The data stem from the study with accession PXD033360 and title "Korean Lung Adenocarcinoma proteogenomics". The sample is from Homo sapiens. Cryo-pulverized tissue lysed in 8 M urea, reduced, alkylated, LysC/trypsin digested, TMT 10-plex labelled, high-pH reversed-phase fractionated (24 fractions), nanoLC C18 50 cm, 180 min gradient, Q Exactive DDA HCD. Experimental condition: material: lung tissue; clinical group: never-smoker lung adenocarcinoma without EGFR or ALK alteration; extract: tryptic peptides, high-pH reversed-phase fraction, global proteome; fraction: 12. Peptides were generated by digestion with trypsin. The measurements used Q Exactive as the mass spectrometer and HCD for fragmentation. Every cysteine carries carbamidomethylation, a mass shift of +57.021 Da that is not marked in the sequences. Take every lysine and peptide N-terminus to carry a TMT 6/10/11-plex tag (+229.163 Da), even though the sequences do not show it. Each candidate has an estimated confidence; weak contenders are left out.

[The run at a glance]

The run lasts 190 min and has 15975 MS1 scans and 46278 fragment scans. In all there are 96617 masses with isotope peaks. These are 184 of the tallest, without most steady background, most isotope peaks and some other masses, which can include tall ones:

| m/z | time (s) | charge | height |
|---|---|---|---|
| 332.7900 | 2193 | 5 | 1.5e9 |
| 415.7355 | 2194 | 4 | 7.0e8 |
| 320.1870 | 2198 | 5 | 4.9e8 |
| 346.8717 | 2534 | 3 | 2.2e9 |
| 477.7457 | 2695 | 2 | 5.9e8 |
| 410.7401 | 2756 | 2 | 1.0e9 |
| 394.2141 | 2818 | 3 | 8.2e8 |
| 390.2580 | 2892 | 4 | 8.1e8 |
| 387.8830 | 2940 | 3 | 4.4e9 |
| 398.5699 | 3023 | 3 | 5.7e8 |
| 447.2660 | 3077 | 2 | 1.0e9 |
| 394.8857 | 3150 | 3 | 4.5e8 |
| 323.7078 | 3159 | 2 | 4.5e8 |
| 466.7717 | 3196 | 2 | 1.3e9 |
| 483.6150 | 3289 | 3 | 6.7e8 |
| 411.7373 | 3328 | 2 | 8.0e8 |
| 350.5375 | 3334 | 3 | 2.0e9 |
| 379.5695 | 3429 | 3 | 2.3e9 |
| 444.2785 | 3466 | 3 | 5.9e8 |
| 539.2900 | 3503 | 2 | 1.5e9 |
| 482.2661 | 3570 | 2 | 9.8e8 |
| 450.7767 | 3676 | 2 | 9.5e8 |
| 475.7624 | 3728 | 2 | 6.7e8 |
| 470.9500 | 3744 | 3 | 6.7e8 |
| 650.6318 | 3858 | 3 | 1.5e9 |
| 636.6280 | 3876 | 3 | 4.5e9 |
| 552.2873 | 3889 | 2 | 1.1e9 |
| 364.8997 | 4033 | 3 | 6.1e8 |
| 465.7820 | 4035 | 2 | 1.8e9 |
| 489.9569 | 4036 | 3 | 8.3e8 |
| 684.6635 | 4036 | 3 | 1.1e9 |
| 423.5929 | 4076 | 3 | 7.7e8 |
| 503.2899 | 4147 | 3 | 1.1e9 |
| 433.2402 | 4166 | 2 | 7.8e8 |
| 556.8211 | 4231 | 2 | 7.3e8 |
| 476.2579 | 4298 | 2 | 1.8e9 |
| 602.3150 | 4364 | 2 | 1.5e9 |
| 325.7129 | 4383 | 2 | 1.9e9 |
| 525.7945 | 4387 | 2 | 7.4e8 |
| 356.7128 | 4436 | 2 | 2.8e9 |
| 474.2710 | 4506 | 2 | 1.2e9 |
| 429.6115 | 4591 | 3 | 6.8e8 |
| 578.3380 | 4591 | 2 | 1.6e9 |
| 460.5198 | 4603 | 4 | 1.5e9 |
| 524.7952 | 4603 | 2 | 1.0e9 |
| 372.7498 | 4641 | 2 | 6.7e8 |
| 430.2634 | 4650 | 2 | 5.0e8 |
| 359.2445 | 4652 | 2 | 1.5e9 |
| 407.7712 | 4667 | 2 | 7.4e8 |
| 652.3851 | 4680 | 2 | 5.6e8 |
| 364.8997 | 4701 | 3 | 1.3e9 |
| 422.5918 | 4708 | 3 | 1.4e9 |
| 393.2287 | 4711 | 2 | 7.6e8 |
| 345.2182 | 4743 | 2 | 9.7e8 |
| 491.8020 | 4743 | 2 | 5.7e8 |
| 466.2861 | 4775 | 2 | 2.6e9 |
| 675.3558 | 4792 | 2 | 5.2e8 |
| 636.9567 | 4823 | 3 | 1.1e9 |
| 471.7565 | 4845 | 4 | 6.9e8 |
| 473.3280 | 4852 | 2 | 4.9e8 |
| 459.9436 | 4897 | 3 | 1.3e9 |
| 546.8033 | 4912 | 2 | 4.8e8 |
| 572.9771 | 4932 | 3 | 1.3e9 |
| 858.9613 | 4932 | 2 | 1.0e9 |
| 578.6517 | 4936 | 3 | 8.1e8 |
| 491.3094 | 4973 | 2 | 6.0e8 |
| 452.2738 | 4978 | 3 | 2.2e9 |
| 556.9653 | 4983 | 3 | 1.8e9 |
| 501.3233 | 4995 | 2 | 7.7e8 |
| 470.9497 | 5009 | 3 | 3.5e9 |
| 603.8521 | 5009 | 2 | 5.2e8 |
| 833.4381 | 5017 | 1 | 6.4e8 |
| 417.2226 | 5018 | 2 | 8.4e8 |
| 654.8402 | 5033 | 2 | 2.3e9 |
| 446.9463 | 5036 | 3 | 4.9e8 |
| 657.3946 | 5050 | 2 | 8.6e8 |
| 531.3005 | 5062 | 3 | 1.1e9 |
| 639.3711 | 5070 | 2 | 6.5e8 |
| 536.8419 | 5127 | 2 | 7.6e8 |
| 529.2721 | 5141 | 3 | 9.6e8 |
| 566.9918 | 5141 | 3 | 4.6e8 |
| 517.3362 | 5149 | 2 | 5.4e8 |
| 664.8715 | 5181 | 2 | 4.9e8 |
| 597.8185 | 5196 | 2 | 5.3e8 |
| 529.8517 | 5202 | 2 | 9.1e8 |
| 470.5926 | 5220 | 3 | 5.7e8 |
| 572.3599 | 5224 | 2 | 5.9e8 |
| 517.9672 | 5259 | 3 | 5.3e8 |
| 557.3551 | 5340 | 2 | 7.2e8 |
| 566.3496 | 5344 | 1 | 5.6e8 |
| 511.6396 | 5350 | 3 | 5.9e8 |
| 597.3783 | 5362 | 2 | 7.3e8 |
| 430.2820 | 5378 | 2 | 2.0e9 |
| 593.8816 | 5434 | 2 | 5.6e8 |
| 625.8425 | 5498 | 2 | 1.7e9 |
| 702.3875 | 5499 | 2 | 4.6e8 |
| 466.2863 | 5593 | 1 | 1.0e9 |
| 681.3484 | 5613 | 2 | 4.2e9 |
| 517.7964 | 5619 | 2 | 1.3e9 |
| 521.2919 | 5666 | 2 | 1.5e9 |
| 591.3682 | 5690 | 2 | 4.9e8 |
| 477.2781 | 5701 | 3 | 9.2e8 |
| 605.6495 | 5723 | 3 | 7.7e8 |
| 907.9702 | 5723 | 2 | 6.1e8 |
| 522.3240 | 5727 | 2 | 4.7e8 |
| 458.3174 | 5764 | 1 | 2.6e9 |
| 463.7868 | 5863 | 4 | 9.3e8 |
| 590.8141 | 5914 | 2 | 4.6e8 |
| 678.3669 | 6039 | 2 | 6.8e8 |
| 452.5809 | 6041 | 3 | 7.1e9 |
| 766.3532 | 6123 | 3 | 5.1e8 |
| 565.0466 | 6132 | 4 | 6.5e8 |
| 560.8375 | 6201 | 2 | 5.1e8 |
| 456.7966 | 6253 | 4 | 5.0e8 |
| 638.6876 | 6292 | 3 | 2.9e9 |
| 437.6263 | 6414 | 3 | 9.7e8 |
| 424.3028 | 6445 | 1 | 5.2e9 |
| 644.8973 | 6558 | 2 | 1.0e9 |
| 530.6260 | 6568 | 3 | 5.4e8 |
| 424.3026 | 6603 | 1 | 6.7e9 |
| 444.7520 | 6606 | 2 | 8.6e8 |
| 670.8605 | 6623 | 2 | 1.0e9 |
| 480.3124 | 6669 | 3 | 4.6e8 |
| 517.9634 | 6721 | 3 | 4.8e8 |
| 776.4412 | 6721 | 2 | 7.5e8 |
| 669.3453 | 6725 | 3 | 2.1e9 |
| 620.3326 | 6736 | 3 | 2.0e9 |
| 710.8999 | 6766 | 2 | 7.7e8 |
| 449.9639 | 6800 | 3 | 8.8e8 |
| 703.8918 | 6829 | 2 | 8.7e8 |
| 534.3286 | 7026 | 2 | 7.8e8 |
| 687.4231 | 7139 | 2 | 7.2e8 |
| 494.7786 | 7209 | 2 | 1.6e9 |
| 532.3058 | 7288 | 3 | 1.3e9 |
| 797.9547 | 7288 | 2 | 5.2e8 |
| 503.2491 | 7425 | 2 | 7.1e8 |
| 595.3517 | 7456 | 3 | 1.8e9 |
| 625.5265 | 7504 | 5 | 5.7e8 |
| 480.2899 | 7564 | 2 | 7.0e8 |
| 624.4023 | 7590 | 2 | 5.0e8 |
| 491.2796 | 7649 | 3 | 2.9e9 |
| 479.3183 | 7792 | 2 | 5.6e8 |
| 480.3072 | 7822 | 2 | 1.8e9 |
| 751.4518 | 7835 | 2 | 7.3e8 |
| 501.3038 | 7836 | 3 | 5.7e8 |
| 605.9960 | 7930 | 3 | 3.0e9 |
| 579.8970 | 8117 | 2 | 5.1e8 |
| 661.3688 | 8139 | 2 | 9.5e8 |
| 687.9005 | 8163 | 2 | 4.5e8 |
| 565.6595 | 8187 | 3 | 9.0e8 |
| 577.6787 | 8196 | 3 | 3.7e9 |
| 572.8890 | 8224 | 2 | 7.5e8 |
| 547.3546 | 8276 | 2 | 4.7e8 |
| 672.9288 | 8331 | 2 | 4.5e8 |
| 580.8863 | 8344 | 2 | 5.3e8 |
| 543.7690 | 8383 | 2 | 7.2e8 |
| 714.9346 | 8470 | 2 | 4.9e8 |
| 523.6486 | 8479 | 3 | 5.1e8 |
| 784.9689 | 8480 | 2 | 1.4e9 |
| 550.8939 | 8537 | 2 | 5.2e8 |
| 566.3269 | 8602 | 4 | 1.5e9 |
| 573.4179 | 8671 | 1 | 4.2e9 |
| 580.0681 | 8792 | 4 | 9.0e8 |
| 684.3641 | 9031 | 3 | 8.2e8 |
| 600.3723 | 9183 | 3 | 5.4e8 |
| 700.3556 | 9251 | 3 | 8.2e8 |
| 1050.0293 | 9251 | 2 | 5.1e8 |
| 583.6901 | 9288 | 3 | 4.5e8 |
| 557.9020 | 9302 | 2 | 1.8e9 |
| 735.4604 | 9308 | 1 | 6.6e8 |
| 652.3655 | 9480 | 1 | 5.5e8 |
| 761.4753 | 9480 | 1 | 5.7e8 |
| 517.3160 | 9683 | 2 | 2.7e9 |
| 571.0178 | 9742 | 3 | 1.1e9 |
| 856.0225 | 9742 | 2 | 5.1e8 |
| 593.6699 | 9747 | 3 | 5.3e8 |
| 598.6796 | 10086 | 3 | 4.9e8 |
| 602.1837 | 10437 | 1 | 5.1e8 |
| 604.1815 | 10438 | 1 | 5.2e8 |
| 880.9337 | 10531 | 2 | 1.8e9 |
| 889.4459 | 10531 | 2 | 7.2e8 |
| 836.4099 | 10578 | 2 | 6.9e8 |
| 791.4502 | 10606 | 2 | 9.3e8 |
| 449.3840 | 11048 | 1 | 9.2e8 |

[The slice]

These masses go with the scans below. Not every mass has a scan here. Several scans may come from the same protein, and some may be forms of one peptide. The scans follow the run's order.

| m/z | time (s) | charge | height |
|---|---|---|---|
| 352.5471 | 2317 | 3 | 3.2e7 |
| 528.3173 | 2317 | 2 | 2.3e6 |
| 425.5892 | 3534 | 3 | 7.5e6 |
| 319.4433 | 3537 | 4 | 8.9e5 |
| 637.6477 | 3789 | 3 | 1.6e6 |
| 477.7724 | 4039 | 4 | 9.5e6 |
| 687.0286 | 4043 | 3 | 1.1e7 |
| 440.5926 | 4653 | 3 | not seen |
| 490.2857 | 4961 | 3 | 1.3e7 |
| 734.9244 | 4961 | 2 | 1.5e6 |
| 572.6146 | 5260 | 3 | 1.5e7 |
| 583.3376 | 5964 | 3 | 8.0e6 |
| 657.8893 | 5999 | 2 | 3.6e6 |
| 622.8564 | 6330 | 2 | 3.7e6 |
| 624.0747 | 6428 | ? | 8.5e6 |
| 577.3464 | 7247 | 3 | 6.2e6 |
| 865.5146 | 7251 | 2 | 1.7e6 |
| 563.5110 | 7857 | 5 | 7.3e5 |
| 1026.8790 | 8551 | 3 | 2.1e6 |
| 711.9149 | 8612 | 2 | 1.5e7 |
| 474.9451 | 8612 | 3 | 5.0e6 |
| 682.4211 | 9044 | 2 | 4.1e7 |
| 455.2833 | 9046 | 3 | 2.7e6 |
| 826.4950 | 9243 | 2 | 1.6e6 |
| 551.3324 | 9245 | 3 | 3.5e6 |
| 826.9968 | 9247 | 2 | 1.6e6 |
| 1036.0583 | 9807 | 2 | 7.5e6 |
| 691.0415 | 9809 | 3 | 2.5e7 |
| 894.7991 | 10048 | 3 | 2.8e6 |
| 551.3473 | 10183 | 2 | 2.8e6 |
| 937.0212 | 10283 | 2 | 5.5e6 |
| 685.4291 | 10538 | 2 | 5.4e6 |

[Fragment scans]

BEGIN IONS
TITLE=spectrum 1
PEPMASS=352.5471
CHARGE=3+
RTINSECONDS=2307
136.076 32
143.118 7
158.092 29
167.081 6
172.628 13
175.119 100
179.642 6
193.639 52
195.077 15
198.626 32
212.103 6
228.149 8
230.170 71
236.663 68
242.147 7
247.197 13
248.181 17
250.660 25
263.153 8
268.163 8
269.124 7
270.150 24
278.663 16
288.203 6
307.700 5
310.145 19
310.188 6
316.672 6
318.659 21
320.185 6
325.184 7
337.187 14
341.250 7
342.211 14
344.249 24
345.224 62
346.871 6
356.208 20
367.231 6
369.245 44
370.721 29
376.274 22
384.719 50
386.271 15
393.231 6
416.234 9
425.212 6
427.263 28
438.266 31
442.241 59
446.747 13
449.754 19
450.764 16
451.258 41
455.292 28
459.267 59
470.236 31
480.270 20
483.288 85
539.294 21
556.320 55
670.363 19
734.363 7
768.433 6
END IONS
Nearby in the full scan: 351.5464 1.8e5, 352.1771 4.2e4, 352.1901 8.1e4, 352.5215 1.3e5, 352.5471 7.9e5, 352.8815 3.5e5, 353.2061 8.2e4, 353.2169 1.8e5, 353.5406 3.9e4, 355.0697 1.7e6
Fragment ions: y1 175.119; y2 288.203; y3 345.224; y4 459.267; y5 556.320; y5++ 278.663; y6 670.363; b1 386.271; b1++ 193.639; b2++ 250.660; b4++ 356.208; b5 768.433; b5++ 384.719; y1-NH3 158.092; y4-NH3 442.241; y5-NH3 539.294; y5-NH3++ 270.150; b2-NH3 483.288; b2-NH3++ 242.147; parent-NH3+++ 346.871; internal NP 212.103; internal PNG 269.124; cleaved tag 230.170
Best candidate: RNPNGIR
Match confidence: 99%
Runners-up: none found

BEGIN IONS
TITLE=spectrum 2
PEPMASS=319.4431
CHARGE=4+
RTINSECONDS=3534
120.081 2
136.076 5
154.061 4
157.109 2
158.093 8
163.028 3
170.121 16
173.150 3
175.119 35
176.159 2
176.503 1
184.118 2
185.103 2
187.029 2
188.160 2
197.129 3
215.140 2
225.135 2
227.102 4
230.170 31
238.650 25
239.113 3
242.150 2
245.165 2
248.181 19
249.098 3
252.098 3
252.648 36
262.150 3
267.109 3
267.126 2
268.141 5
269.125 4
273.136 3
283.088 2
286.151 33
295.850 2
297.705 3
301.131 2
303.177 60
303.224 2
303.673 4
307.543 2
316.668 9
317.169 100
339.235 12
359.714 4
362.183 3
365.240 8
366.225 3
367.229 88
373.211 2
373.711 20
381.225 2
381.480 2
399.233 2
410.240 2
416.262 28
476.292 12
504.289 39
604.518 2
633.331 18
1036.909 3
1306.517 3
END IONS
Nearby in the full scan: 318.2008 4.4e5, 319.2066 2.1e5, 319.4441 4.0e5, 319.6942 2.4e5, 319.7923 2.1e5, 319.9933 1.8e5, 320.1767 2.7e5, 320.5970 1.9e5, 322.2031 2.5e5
Fragment ions: y1 175.119; y2 303.177; y3 416.262; b1 367.229; b1++ 184.118; b2 504.289; b2++ 252.648; b3 633.331; b3++ 317.169; b4++ 373.711; y1-H2O 157.109; y1-NH3 158.093; y2-NH3 286.151; y3-NH3 399.233; a1 339.235; a2 476.292; internal HE-CO 239.113; internal LQ 242.150; internal HE-H2O 249.098; internal HE 267.109; cleaved tag 230.170
Best candidate: HHELILQR
Match confidence: 99%
Runners-up: none found

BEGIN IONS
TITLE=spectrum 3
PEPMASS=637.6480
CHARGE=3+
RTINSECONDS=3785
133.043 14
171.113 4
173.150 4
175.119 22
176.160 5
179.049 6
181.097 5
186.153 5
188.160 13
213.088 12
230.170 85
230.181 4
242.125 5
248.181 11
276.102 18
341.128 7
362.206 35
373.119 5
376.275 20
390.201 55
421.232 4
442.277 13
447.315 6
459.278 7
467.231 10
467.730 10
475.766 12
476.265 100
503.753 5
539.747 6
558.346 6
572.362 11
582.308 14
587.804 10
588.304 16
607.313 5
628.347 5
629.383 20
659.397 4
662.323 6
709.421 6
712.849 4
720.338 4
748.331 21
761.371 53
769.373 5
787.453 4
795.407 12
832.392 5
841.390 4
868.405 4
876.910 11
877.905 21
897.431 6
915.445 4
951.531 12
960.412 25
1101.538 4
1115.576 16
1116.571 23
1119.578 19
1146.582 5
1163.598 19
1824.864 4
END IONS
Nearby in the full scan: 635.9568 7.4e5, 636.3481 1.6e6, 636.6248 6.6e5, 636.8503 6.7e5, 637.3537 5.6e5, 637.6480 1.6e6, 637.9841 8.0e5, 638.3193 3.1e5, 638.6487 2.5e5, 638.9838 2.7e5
Fragment ions: y1 175.119; y6 951.531; y6++ 476.265; y8 1163.598; y8++ 582.308; y9++ 662.323; y10++ 712.849; y11++ 761.371; b1 390.201; b3 588.304; b4 748.331; b6 960.412; y8-NH3 1146.582; a1 362.206; a4 720.338; internal PD 213.088; internal CPD 373.119; imm. C(cam) 133.043; cleaved tag 230.170
Best candidate: CPTCPDACSTKR
Match confidence: 99%
Runners-up: none found

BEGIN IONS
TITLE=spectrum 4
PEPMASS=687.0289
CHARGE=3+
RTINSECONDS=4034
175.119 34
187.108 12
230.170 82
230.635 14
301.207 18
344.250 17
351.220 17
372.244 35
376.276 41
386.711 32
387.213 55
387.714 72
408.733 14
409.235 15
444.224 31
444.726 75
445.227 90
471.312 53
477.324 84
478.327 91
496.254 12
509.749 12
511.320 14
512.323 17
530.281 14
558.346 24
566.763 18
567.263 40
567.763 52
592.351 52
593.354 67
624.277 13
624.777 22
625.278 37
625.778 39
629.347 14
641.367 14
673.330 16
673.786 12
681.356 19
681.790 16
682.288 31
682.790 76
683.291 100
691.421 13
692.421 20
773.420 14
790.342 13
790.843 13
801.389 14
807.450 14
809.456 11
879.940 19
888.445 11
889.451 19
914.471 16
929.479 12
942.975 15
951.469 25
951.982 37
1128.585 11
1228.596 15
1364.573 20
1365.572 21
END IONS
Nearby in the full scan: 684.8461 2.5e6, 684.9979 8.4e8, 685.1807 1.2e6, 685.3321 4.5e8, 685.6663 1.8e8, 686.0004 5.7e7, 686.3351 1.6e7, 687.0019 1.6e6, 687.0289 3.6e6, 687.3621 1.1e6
Fragment ions: y1 175.119; y3++ 230.635; y8++ 530.281; y15++ 879.940; b1 301.207; b2 372.244; b3 471.312; b4 558.346; b9 1128.585; y5-NH3 673.330; y6-NH3 801.389; y7-NH3 914.471; y10-NH3 1228.596; a2 344.250; parent-NH3+++ 681.356; cleaved tag 230.170
Best candidate: AAVSQQGEQLQTERER
Match confidence: 99%
Runners-up: none found

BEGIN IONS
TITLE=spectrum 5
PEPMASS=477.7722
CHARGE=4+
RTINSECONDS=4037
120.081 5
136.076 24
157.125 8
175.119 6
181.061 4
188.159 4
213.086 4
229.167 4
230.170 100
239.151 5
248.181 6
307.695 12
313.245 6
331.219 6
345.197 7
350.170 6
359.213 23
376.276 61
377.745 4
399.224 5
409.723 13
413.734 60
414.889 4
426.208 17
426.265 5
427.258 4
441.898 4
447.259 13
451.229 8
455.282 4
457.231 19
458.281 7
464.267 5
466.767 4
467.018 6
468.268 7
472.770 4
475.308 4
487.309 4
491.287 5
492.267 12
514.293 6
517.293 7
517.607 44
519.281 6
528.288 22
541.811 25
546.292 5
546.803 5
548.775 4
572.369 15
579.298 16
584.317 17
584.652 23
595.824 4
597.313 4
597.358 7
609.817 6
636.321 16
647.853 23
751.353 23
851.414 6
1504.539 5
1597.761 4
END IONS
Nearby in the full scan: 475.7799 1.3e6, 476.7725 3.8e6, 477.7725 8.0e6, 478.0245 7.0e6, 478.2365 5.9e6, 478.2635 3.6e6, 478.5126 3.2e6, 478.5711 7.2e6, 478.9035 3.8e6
Fragment ions: y1 376.276; y5++ 427.258; y6++ 491.287; y7++ 541.811; y9++ 647.853; y11+++ 517.293; b1 359.213; b2 458.281; b3++ 307.695; b5++ 413.734; b7++ 528.288; b8++ 609.817; y3-NH3 572.369; b3-NH3 597.358; b7-H2O++ 519.281; a1 331.219; imm. Y 136.076; cleaved tag 230.170
Best candidate: EVRPDTQYTGRK
Match confidence: 99%
Runners-up: none found

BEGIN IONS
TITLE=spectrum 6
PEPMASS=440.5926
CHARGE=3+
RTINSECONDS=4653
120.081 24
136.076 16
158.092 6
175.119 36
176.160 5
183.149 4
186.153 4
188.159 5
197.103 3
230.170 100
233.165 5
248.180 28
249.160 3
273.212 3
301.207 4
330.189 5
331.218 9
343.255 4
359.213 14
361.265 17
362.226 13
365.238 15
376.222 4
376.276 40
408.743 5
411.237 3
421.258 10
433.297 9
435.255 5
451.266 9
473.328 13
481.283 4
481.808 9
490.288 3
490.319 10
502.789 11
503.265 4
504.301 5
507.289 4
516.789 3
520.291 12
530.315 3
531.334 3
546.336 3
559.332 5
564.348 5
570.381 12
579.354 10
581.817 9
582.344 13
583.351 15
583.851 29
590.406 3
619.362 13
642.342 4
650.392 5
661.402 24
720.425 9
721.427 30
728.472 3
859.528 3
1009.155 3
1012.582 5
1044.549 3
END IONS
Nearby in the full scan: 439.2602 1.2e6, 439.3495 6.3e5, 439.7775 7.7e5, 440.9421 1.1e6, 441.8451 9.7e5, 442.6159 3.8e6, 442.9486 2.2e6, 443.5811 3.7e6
Fragment ions: y1 175.119; y3 451.266; y4 564.348; y5 661.402; y8++ 481.283; b1 359.213; b3 503.265; b4++ 330.189; b6++ 435.255; b7++ 516.789; y1-NH3 158.092; y4-H2O 546.336; b4-NH3 642.342; a1 331.218; imm. Y 136.076; cleaved tag 230.170
Best candidate: ESGRPLYLR
Match confidence: 95%
Runners-up: none found

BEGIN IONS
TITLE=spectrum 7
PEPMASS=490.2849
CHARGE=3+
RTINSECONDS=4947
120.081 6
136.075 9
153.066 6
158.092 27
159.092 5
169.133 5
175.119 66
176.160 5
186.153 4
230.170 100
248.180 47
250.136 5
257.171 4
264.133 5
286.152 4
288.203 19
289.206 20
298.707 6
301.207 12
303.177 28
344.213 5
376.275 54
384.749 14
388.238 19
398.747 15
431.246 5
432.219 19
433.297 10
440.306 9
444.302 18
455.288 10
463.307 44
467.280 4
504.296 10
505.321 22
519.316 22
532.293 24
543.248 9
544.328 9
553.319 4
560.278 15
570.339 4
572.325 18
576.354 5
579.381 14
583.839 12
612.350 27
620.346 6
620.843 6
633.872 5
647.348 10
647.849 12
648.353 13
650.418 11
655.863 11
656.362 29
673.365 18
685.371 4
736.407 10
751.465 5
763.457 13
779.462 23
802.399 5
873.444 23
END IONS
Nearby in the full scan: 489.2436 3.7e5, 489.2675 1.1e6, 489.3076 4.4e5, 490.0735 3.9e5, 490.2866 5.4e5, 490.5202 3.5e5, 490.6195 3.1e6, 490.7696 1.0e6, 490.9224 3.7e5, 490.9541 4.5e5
Fragment ions: y1 175.119; y3 303.177; y4 432.219; y5 560.278; y6 673.365; y7 802.399; y8 873.444; b2 440.306; b3++ 298.707; b5++ 398.747; b6++ 455.288; b7++ 519.316; b8++ 583.839; b9++ 612.350; y1-NH3 158.092; y3-NH3 286.152; y5-NH3 543.248; b3-NH3 579.381; b4-NH3 650.418; b5-NH3 779.462; cleaved tag 230.170
Best candidate: PLRAELQEGAR
Match confidence: 99%
Runners-up: none found

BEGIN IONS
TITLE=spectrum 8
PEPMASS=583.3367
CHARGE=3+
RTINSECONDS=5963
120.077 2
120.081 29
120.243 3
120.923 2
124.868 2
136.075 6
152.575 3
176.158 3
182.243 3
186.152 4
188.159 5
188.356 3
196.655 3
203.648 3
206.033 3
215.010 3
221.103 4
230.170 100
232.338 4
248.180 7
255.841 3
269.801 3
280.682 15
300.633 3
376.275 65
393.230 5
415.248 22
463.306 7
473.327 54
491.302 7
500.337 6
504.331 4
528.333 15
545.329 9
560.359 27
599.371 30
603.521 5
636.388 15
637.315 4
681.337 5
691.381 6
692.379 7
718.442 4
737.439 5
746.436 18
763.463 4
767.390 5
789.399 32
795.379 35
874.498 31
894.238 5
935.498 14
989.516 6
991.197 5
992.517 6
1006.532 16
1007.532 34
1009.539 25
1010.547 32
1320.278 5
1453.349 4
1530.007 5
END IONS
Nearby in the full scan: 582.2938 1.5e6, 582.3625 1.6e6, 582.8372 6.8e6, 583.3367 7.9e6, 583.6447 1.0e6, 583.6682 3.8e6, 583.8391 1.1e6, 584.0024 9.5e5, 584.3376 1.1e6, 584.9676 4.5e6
Fragment ions: y1 376.275; y2 473.327; y3 636.388; y4 737.439; b2 415.248; b3 528.333; b4 599.371; b5 746.436; b6 874.498; a3 500.337; a5 718.442; imm. F 120.081; imm. Y 136.075; cleaved tag 230.170
Best candidate: GQLAFQHTYPK
Match confidence: 99%
Runners-up: none found

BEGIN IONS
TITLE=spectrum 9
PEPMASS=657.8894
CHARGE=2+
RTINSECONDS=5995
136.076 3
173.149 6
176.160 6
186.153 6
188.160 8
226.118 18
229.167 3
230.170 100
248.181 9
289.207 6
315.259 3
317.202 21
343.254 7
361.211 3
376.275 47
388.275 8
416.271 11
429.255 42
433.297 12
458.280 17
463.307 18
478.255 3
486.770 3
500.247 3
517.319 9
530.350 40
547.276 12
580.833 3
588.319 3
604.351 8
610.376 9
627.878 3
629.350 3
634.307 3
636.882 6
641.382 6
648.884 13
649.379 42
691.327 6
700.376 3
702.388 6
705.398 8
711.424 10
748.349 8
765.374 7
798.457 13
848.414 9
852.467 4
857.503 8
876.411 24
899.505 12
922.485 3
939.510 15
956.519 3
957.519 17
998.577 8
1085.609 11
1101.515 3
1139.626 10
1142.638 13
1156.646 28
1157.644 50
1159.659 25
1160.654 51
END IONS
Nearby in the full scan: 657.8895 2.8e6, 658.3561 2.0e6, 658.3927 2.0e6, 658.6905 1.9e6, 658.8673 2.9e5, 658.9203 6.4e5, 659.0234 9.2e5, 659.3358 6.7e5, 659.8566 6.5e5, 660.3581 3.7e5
Fragment ions: y1 376.275; y2 463.307; y3 610.376; y4 711.424; y5 798.457; y6 899.505; y7 998.577; b1 317.202; b2 416.271; b3 517.319; b4 604.351; b5 705.398; b6 852.467; a1 289.207; a2 388.275; parent-H2O++ 648.884; parent-NH3++ 649.379; cleaved tag 230.170
Best candidate: SVTSTFSK
Match confidence: 99%
Runners-up: none found

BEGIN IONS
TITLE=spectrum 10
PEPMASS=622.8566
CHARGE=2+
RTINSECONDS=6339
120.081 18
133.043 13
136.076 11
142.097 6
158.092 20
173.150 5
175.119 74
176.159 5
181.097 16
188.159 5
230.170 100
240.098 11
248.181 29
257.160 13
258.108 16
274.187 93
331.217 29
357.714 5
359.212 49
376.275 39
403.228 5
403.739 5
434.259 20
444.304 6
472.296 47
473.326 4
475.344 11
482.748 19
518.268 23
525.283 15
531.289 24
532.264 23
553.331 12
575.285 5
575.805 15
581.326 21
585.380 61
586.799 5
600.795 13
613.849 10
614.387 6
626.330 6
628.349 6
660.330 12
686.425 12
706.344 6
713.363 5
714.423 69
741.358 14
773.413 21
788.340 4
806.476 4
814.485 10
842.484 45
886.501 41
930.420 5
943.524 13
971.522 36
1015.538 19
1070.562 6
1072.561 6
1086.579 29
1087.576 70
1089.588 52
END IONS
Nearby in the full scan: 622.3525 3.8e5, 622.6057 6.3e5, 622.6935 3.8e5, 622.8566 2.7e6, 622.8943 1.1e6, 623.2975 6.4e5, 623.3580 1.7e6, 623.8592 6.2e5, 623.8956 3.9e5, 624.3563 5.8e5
Fragment ions: y1 175.119; y2 274.187; y3 403.228; y4 531.289; y5 660.330; y6 773.413; y7 886.501; b1 359.212; b2 472.296; b3 585.380; b4 714.423; b5 842.484; b6 971.522; y1-NH3 158.092; y2-NH3 257.160; a1 331.217; a2 444.304; a4 686.425; a5 814.485; a6 943.524; parent-H2O++ 613.849; internal EQ-H2O 240.098; internal EQ 258.108; cleaved tag 230.170
Best candidate: ELLEQEVR
Match confidence: 99%
Runners-up: none found

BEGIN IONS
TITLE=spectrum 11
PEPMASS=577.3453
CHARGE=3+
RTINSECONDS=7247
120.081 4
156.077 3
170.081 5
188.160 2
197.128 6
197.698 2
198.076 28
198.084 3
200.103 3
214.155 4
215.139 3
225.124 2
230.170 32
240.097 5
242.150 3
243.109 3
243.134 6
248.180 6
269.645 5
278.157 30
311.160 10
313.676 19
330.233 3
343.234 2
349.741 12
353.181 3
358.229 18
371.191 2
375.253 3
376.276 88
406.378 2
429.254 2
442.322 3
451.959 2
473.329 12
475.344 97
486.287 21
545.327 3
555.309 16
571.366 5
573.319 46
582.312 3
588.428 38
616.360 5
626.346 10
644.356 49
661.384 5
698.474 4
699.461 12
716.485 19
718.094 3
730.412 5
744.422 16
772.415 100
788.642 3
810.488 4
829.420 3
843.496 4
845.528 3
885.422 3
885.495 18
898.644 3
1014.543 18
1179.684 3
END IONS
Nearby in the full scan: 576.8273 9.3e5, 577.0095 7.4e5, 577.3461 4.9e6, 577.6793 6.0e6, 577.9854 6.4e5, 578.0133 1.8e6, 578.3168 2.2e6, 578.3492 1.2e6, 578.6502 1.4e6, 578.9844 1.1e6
Fragment ions: y1 376.276; y2 475.344; y3 588.428; y4 716.485; y5 845.528; b1 358.229; b2 486.287; b3 573.319; b4 644.356; b5 772.415; b6 885.495; b7 1014.543; y4-H2O 698.474; y4-NH3 699.461; b3-H2O 555.309; b4-H2O 626.346; a1 330.233; a3 545.327; a4 616.360; a5 744.422; internal AQ 200.103; internal QL-CO 214.155; internal LE-CO 215.139; internal LE-H2O 225.124; internal QL 242.150; internal LE 243.134; internal QLE-H2O 353.181; internal QLE 371.191; cleaved tag 230.170
Best candidate: QQSAQLEQLVK
Match confidence: 99%
Runners-up: none found

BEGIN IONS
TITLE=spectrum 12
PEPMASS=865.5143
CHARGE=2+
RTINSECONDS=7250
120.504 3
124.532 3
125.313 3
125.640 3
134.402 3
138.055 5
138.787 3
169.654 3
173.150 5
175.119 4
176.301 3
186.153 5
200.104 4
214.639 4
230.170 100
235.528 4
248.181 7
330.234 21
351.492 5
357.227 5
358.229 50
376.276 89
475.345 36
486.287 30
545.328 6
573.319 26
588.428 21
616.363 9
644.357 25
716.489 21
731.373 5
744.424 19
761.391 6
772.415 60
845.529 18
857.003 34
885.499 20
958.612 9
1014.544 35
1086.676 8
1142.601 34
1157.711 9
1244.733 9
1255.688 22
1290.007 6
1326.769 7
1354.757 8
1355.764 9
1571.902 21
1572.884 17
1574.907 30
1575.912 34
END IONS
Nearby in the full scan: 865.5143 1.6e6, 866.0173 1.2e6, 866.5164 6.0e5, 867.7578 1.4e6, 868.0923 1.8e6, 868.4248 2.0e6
Same neutral mass as scan 11, in a different charge state and at about the same time. The peaks in common include scan 11's b5, b6, b7, y1, y2, y3, y4 and y5.
Fragment ions: y1 376.276; y2 475.345; y3 588.428; y4 716.489; y5 845.529; y6 958.612; y7 1086.676; y8 1157.711; y9 1244.733; b1 358.229; b2 486.287; b3 573.319; b4 644.357; b5 772.415; b6 885.499; b7 1014.544; b8 1142.601; b9 1255.688; b10 1354.757; y10-NH3 1355.764; a1 330.234; a3 545.328; a4 616.363; a5 744.424; parent-NH3++ 857.003; internal AQ 200.104; cleaved tag 230.170
Best candidate: QQSAQLEQLVK
Match confidence: 99%
Runners-up: none found

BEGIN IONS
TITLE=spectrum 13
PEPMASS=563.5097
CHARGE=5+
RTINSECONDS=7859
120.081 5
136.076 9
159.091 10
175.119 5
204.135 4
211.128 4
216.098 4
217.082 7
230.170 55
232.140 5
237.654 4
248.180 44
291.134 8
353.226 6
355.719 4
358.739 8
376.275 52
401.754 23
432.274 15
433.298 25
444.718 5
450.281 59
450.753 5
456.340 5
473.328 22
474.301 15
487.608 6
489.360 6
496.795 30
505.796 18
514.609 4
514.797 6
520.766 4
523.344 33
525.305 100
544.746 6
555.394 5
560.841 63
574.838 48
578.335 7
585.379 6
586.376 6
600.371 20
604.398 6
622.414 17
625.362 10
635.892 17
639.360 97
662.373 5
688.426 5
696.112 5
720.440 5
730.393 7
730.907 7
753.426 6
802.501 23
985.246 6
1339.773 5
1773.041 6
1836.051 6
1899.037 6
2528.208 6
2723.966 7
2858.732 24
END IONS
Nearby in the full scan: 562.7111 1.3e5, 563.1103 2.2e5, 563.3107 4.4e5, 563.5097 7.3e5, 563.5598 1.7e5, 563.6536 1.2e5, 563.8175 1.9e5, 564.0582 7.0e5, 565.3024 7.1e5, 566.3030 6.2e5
Fragment ions: y1 376.275; y2 523.344; y3 622.414; b2++ 358.739; b3++ 432.274; b4++ 496.795; b5++ 525.305; b6++ 574.838; b7++ 639.360; y3-H2O 604.398; y5-CH4SO 802.501; imm. F 120.081; cleaved tag 230.170
Best candidate: EKFEGVELNTDEPPM[+15.9949]VFK picked at isotope +1
Match confidence: 80%
Runners-up: EKFEGVELNTDEPP[+15.9949]MVFK picked at isotope +1 (5%); EKFEGVELNTDEP[+15.9949]PMVFK picked at isotope +1 (5%)

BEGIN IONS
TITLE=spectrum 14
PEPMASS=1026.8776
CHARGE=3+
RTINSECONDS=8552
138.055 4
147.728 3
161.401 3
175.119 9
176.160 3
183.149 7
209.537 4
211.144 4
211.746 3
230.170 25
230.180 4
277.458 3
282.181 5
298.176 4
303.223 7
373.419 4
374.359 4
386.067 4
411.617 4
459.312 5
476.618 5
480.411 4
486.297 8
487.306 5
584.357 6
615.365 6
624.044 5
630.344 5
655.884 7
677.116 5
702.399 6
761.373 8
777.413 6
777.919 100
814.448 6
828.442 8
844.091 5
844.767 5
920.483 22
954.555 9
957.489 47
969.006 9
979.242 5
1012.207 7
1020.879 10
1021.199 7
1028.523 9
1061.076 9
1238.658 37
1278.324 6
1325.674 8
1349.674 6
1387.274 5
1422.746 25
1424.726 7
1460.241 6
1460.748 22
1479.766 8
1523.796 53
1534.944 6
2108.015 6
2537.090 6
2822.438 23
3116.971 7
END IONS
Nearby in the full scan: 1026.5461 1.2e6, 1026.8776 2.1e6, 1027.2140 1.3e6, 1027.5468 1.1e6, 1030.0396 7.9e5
Fragment ions: y1 175.119; y6 761.373; y8 957.489; y9 1028.523; y11 1238.658; y13 1422.746; y14 1523.796; b3 487.306; b4 615.365; b5 702.399; b7++ 486.297; b10++ 655.884; b12++ 777.919; b13++ 828.442; b15++ 920.483; b16++ 969.006; b18++ 1061.076; b7-NH3 954.555; a1 303.223; a3 459.312; internal PL-CO 183.149; internal PL 211.144; internal PLA 282.181; internal SPL 298.176; cleaved tag 230.170
Best candidate: TGVQSLRPLEEDTPSPLAPVSQQGWR picked at isotope +1
Match confidence: 99%
Runners-up: none found

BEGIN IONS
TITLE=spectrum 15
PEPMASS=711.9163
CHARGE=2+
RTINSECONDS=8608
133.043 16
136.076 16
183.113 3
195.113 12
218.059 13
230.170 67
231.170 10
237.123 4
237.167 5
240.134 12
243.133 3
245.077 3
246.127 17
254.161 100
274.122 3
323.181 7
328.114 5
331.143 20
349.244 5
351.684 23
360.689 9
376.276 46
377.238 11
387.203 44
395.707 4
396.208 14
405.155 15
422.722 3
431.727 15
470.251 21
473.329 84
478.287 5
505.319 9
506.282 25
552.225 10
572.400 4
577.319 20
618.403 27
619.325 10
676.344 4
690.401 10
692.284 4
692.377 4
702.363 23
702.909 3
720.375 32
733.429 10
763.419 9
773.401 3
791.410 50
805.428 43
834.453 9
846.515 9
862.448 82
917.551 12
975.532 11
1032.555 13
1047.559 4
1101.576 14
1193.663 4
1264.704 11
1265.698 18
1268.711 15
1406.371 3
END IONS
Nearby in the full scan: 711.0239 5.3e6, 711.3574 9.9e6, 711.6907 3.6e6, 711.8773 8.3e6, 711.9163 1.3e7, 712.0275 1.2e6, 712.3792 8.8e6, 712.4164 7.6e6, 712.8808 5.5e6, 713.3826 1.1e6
Fragment ions: y1 376.276; y2 505.319; y3 618.403; y4 733.429; y5 846.515; y6 917.551; b1 377.238; b2 506.282; b3 577.319; b4 690.401; b5 805.428; b7 1047.559; a1 349.244; a2 478.287; parent-H2O++ 702.909; cleaved tag 230.170
Best candidate: FEALDIEK
Match confidence: 99%
Runners-up: none found

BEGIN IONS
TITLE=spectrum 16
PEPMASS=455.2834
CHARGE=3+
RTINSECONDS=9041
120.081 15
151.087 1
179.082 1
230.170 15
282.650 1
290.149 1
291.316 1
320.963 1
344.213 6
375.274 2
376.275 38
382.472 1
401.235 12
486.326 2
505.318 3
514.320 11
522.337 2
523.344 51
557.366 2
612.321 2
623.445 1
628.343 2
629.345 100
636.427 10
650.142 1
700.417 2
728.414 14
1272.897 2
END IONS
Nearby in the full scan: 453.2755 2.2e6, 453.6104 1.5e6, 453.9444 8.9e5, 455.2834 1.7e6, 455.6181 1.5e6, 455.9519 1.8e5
Fragment ions: y1 376.275; y2 523.344; y3 636.427; b1 344.213; b2 401.235; b3 514.320; b4 629.345; b5 728.414; b4-NH3 612.321; a3 486.326; a5 700.417; imm. F 120.081; cleaved tag 230.170
Best candidate: NGLDVLFK
Match confidence: 99%
Runners-up: none found

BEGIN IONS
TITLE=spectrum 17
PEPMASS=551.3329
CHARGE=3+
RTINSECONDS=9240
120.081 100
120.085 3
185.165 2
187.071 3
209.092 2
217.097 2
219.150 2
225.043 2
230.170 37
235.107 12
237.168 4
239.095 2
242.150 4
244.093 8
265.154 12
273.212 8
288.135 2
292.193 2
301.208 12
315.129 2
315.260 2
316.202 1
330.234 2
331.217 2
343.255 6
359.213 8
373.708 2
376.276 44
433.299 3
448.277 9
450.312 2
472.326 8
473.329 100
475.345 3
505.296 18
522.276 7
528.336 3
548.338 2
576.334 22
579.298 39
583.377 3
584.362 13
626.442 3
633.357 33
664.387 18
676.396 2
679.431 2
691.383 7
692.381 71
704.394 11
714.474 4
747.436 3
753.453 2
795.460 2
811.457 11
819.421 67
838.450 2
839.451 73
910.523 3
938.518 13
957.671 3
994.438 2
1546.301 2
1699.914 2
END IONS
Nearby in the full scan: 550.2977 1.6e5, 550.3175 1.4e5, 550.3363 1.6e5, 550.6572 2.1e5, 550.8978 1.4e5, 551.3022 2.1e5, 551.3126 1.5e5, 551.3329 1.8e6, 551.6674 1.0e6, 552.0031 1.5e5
Fragment ions: y1 376.276; y2 473.329; y2++ 237.168; y4 714.474; b1 359.213; b2 522.276; b3 579.298; b4 692.381; b5 839.451; b6 938.518; y3-H2O 583.377; y3-NH3 584.362; a1 331.217; a4 664.387; a5 811.457; a6 910.523; internal LQ 242.150; imm. F 120.081; cleaved tag 230.170
Best candidate: EYGIFVLQPK
Match confidence: 99%
Runners-up: none found

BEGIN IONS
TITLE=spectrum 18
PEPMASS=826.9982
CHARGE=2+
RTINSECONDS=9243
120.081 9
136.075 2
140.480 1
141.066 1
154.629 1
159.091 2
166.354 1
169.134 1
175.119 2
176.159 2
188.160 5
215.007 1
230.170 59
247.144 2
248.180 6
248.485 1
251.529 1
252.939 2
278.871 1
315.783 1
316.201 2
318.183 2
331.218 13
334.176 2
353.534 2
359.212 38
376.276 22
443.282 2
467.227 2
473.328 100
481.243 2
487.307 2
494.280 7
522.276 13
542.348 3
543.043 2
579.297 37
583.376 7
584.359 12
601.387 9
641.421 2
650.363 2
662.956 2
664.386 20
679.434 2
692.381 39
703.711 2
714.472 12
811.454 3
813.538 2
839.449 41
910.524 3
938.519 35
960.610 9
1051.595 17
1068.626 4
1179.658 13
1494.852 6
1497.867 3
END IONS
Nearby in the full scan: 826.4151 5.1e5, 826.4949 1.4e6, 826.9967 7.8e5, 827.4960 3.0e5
Fragment ions: y1 376.276; y2 473.328; y3 601.387; y4 714.472; y5 813.538; y6 960.610; b1 359.212; b2 522.276; b3 579.297; b4 692.381; b5 839.449; b6 938.519; b7 1051.595; b8 1179.658; y3-H2O 583.376; y3-NH3 584.359; a1 331.218; a2 494.280; a4 664.386; a5 811.454; a6 910.524; internal FV 247.144; internal GIF 318.183; internal YGI 334.176; internal YGIF 481.243; imm. F 120.081; imm. Y 136.075; cleaved tag 230.170
Best candidate: EYGIFVLQPK picked at isotope +1
Match confidence: 99%
Runners-up: none found

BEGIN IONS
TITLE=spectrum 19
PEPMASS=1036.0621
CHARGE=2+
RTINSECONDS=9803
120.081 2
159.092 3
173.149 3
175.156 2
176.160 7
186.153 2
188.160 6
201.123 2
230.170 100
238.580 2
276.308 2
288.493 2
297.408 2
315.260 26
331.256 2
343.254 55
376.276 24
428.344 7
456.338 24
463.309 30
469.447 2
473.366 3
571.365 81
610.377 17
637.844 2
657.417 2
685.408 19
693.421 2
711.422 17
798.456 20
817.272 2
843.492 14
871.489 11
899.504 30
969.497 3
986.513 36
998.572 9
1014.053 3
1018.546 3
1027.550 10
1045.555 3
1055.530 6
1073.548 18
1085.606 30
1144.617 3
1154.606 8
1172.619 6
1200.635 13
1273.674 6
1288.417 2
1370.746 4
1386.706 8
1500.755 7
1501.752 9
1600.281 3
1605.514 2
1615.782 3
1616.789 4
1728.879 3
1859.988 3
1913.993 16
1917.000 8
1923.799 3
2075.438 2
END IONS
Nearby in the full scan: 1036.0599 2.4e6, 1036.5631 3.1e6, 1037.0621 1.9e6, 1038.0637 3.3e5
Relative to scan 9, the neutral mass is about 756.35 Da heavier. The peaks in common include scan 9's y1, y2, y3, y4, y5, y6 and y7. Shifted by that mass: scan 9's b1 to 1073.548 (b7 here), b2 to 1172.619 (b8 here), b3 to 1273.674 (b9 here).
Fragment ions: y1 376.276; y2 463.309; y3 610.377; y4 711.422; y5 798.456; y6 899.504; y7 998.572; y8 1085.606; y9 1200.635; y10 1386.706; y11 1500.755; y12 1615.782; y13 1728.879; b1 343.254; b2 456.338; b3 571.365; b4 685.408; b5 871.489; b6 986.513; b7 1073.548; b8 1172.619; b9 1273.674; b6-NH3 969.497; b7-H2O 1055.530; b8-H2O 1154.606; a1 315.260; a2 428.344; a4 657.417; a5 843.492; a7 1045.555; a8 1144.617; parent-NH3++ 1027.550; internal VT 201.123; imm. F 120.081; imm. W 159.092; cleaved tag 230.170; y11 iso1 1501.752; y12 iso1 1616.789
Best candidate: LLDNWDSVTSTFSK
Match confidence: 99%
Runners-up: none found

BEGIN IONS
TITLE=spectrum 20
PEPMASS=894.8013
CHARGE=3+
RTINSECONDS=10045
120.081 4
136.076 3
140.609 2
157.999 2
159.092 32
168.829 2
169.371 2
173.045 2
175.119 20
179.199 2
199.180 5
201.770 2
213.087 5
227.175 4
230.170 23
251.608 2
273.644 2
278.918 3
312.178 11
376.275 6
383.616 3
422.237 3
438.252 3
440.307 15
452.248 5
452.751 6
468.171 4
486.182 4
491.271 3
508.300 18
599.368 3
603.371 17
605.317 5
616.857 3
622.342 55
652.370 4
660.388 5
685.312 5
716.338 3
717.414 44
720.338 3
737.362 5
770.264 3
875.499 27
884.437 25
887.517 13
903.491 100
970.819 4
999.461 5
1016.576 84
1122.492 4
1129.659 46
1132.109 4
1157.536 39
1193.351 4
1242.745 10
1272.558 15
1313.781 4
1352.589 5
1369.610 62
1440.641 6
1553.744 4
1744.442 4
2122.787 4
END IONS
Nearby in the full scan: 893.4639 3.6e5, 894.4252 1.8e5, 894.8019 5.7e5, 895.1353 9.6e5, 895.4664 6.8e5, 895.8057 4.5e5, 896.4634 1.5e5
Fragment ions: y1 175.119; y2 312.178; y4 508.300; y5 622.342; y6 737.362; y7 884.437; y8 999.461; y10 1157.536; y11 1272.558; y12 1369.610; y12++ 685.312; y13 1440.641; y14 1553.744; b2 440.307; b3 603.371; b4 660.388; b5 717.414; b6 903.491; b7 1016.576; b8 1129.659; b9 1242.745; b10 1313.781; y4-NH3 491.271; y5-NH3 605.317; y6-NH3 720.338; y12-NH3 1352.589; a6 875.499; internal LL-CO 199.180; internal PD 213.087; internal LL 227.175; internal PDGTD 486.182; imm. F 120.081; imm. Y 136.076; imm. W 159.092; cleaved tag 230.170
Best candidate: PIYGGWLLLAPDGTDFDNPVHR
Match confidence: 99%
Runners-up: none found

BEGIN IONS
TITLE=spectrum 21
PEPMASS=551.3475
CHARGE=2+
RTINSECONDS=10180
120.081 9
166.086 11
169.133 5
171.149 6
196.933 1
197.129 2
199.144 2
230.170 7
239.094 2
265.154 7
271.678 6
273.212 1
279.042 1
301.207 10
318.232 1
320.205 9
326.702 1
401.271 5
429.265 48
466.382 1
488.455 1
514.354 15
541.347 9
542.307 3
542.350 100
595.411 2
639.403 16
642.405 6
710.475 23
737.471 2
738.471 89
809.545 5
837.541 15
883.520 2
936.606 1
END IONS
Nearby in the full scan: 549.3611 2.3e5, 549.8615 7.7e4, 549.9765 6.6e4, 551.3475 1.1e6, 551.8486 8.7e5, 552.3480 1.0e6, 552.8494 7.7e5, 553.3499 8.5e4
Fragment ions: y1 166.086; y2 265.154; b1 301.207; b2 429.265; b3 542.350; b4 639.403; b5 738.471; b6 837.541; b7 936.606; a1 273.212; a2 401.271; a3 514.354; a5 710.475; a6 809.545; internal PV-CO 169.133; internal VV-CO 171.149; internal PV 197.129; internal VV 199.144; imm. F 120.081; cleaved tag 230.170
Best candidate: AQLPVVVF
Match confidence: 99%
Runners-up: none found

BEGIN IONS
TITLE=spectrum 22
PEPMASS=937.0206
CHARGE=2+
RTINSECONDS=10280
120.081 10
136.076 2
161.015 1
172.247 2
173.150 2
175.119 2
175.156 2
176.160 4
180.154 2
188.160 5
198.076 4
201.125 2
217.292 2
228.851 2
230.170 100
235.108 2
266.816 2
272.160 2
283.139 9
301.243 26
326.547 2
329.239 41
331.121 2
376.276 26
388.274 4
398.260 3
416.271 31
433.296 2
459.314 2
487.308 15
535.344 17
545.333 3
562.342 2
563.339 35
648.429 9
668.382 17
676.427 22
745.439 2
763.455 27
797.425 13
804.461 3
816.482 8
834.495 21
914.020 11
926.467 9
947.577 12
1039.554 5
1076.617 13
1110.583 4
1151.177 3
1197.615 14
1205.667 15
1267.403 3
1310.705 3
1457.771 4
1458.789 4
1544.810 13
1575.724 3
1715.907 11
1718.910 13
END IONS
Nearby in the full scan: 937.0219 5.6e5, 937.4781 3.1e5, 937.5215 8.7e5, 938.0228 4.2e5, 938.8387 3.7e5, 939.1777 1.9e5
Fragment ions: y1 376.276; y3 668.382; y4 797.425; y5 926.467; y6 1039.554; y7 1110.583; y8 1197.615; y9 1310.705; y10 1457.771; y11 1544.810; b1 329.239; b2 416.271; b3 563.339; b4 676.427; b5 763.455; b6 834.495; b7 947.577; b8 1076.617; b9 1205.667; y2-H2O 487.308; b2-H2O 398.260; b3-H2O 545.333; b5-H2O 745.439; b6-H2O 816.482; a1 301.243; a2 388.274; a3 535.344; a4 648.429; internal LS 201.125; internal SF 235.108; internal LSA 272.160; imm. F 120.081; imm. Y 136.076; cleaved tag 230.170
Best candidate: VSFLSALEEYT[+27.9949]K
Match confidence: 80%
Runners-up: none found

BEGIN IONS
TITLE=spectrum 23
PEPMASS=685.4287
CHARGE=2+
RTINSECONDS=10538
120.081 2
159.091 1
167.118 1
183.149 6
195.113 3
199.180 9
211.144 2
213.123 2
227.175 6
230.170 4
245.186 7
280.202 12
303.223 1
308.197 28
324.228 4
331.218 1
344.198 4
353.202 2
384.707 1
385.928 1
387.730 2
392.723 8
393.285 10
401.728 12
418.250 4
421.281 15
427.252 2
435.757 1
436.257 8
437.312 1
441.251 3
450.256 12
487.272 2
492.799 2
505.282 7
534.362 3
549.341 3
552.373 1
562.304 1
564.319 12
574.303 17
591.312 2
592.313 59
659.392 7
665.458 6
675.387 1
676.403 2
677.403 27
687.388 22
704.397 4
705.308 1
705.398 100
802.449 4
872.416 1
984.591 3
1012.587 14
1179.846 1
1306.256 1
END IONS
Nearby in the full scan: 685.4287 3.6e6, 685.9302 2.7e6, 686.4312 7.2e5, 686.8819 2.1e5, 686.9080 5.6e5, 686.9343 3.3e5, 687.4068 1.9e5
Fragment ions: y2 245.186; y6 665.458; b1 331.218; b2 418.250; b3 505.282; b4 592.313; b5 705.398; b6 802.449; b8 1012.587; y2-H2O 227.175; b3-H2O 487.272; b4-H2O 574.303; b5-H2O 687.388; a1 303.223; a4 564.319; a5 677.403; a8 984.591; internal PP-CO 167.118; internal IP-CO 183.149; internal PP 195.113; internal IP 211.144; internal IPP 308.197; internal PII 324.228; internal IPPI 421.281; internal PIIL 437.312; internal PPIIL 534.362; cleaved tag 230.170
Best candidate: TSSSIPPIILL
Match confidence: 99%
Runners-up: none found

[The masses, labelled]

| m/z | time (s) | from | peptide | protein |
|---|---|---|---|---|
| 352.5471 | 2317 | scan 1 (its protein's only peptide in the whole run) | RNPNGIR | KYNU (rests on one peptide) |
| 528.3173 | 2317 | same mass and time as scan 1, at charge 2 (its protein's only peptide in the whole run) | RNPNGIR | KYNU (rests on one peptide) |
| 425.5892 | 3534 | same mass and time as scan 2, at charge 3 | HHELILQR | TEP1 |
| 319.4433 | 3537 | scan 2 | HHELILQR | TEP1 |
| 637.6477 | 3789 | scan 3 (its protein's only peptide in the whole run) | CPTCPDACSTKR | ITGB5 (rests on one peptide) |
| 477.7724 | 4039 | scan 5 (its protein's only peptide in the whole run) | EVRPDTQYTGRK | BUD23 (rests on one peptide) |
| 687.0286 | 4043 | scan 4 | AAVSQQGEQLQTERER | FYCO1 |
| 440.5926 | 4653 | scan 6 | ESGRPLYLR | TEP1 |
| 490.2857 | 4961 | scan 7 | PLRAELQEGAR | APOA1 |
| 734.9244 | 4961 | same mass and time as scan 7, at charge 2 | PLRAELQEGAR | APOA1 |
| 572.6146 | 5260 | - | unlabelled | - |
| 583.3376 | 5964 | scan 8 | GQLAFQHTYPK | TEP1 |
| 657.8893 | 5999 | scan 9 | SVTSTFSK | APOA1 |
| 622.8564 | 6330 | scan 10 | ELLEQEVR | FYCO1 |
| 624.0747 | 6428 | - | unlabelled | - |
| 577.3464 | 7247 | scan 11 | QQSAQLEQLVK | FYCO1 |
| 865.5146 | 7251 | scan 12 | QQSAQLEQLVK | FYCO1 |
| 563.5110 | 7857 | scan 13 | EKFEGVELNTDEPPM[+15.9949]VFK picked at isotope +1 (site uncertain) | USP14 |
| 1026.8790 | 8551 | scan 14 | TGVQSLRPLEEDTPSPLAPVSQQGWR picked at isotope +1 | TEP1 |
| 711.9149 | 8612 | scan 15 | FEALDIEK | MPRIP |
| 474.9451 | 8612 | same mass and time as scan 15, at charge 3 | FEALDIEK | MPRIP |
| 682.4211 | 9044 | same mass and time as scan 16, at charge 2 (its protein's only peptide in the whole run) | NGLDVLFK | SLC25A11 (rests on one peptide) |
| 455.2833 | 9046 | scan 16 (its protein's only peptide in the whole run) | NGLDVLFK | SLC25A11 (rests on one peptide) |
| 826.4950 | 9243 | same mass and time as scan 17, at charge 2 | EYGIFVLQPK | TEP1 |
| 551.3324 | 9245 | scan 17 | EYGIFVLQPK | TEP1 |
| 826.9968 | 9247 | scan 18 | EYGIFVLQPK picked at isotope +1 | TEP1 |
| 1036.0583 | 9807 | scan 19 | LLDNWDSVTSTFSK | APOA1 |
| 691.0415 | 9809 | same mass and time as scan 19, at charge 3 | LLDNWDSVTSTFSK | APOA1 |
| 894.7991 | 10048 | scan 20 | PIYGGWLLLAPDGTDFDNPVHR | MPRIP |
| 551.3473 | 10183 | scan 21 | AQLPVVVF | SKIC2 |
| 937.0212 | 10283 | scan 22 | VSFLSALEEYT[+27.9949]K (uncertain) | APOA1, if the peptide is right |
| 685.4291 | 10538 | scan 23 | TSSSIPPIILL | USP14 |

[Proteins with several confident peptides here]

- Scans 2, 6, 8, 14, 17 and 18: 5 peptides of Telomerase protein component 1 (TEP1, Q99973). These scans cover residues 542-549, 872-897, 1358-1366, 1791-1801 and 2422-2431 of its 2627 residues.
- Scans 4, 10, 11 and 12: 3 peptides of FYVE and coiled-coil domain-containing protein 1 (FYCO1, Q9BQS8). These scans cover residues 265-280, 423-433 and 502-509 of its 1478 residues.
- Scans 7, 9 and 19: 3 peptides of Apolipoprotein A-I (APOA1, P02647). These scans cover residues 70-83 and 145-155 of its 267 residues. Scan 22 may belong here too.
- Scans 13 and 23: 2 peptides of Ubiquitin carboxyl-terminal hydrolase 14 (USP14, P54578). These scans cover residues 13-30 and 166-176 of its 494 residues.
- Scans 15 and 20: 2 peptides of Myosin phosphatase Rho-interacting protein (MPRIP, Q6WCQ1). These scans cover residues 44-65 and 307-314 of its 1025 residues.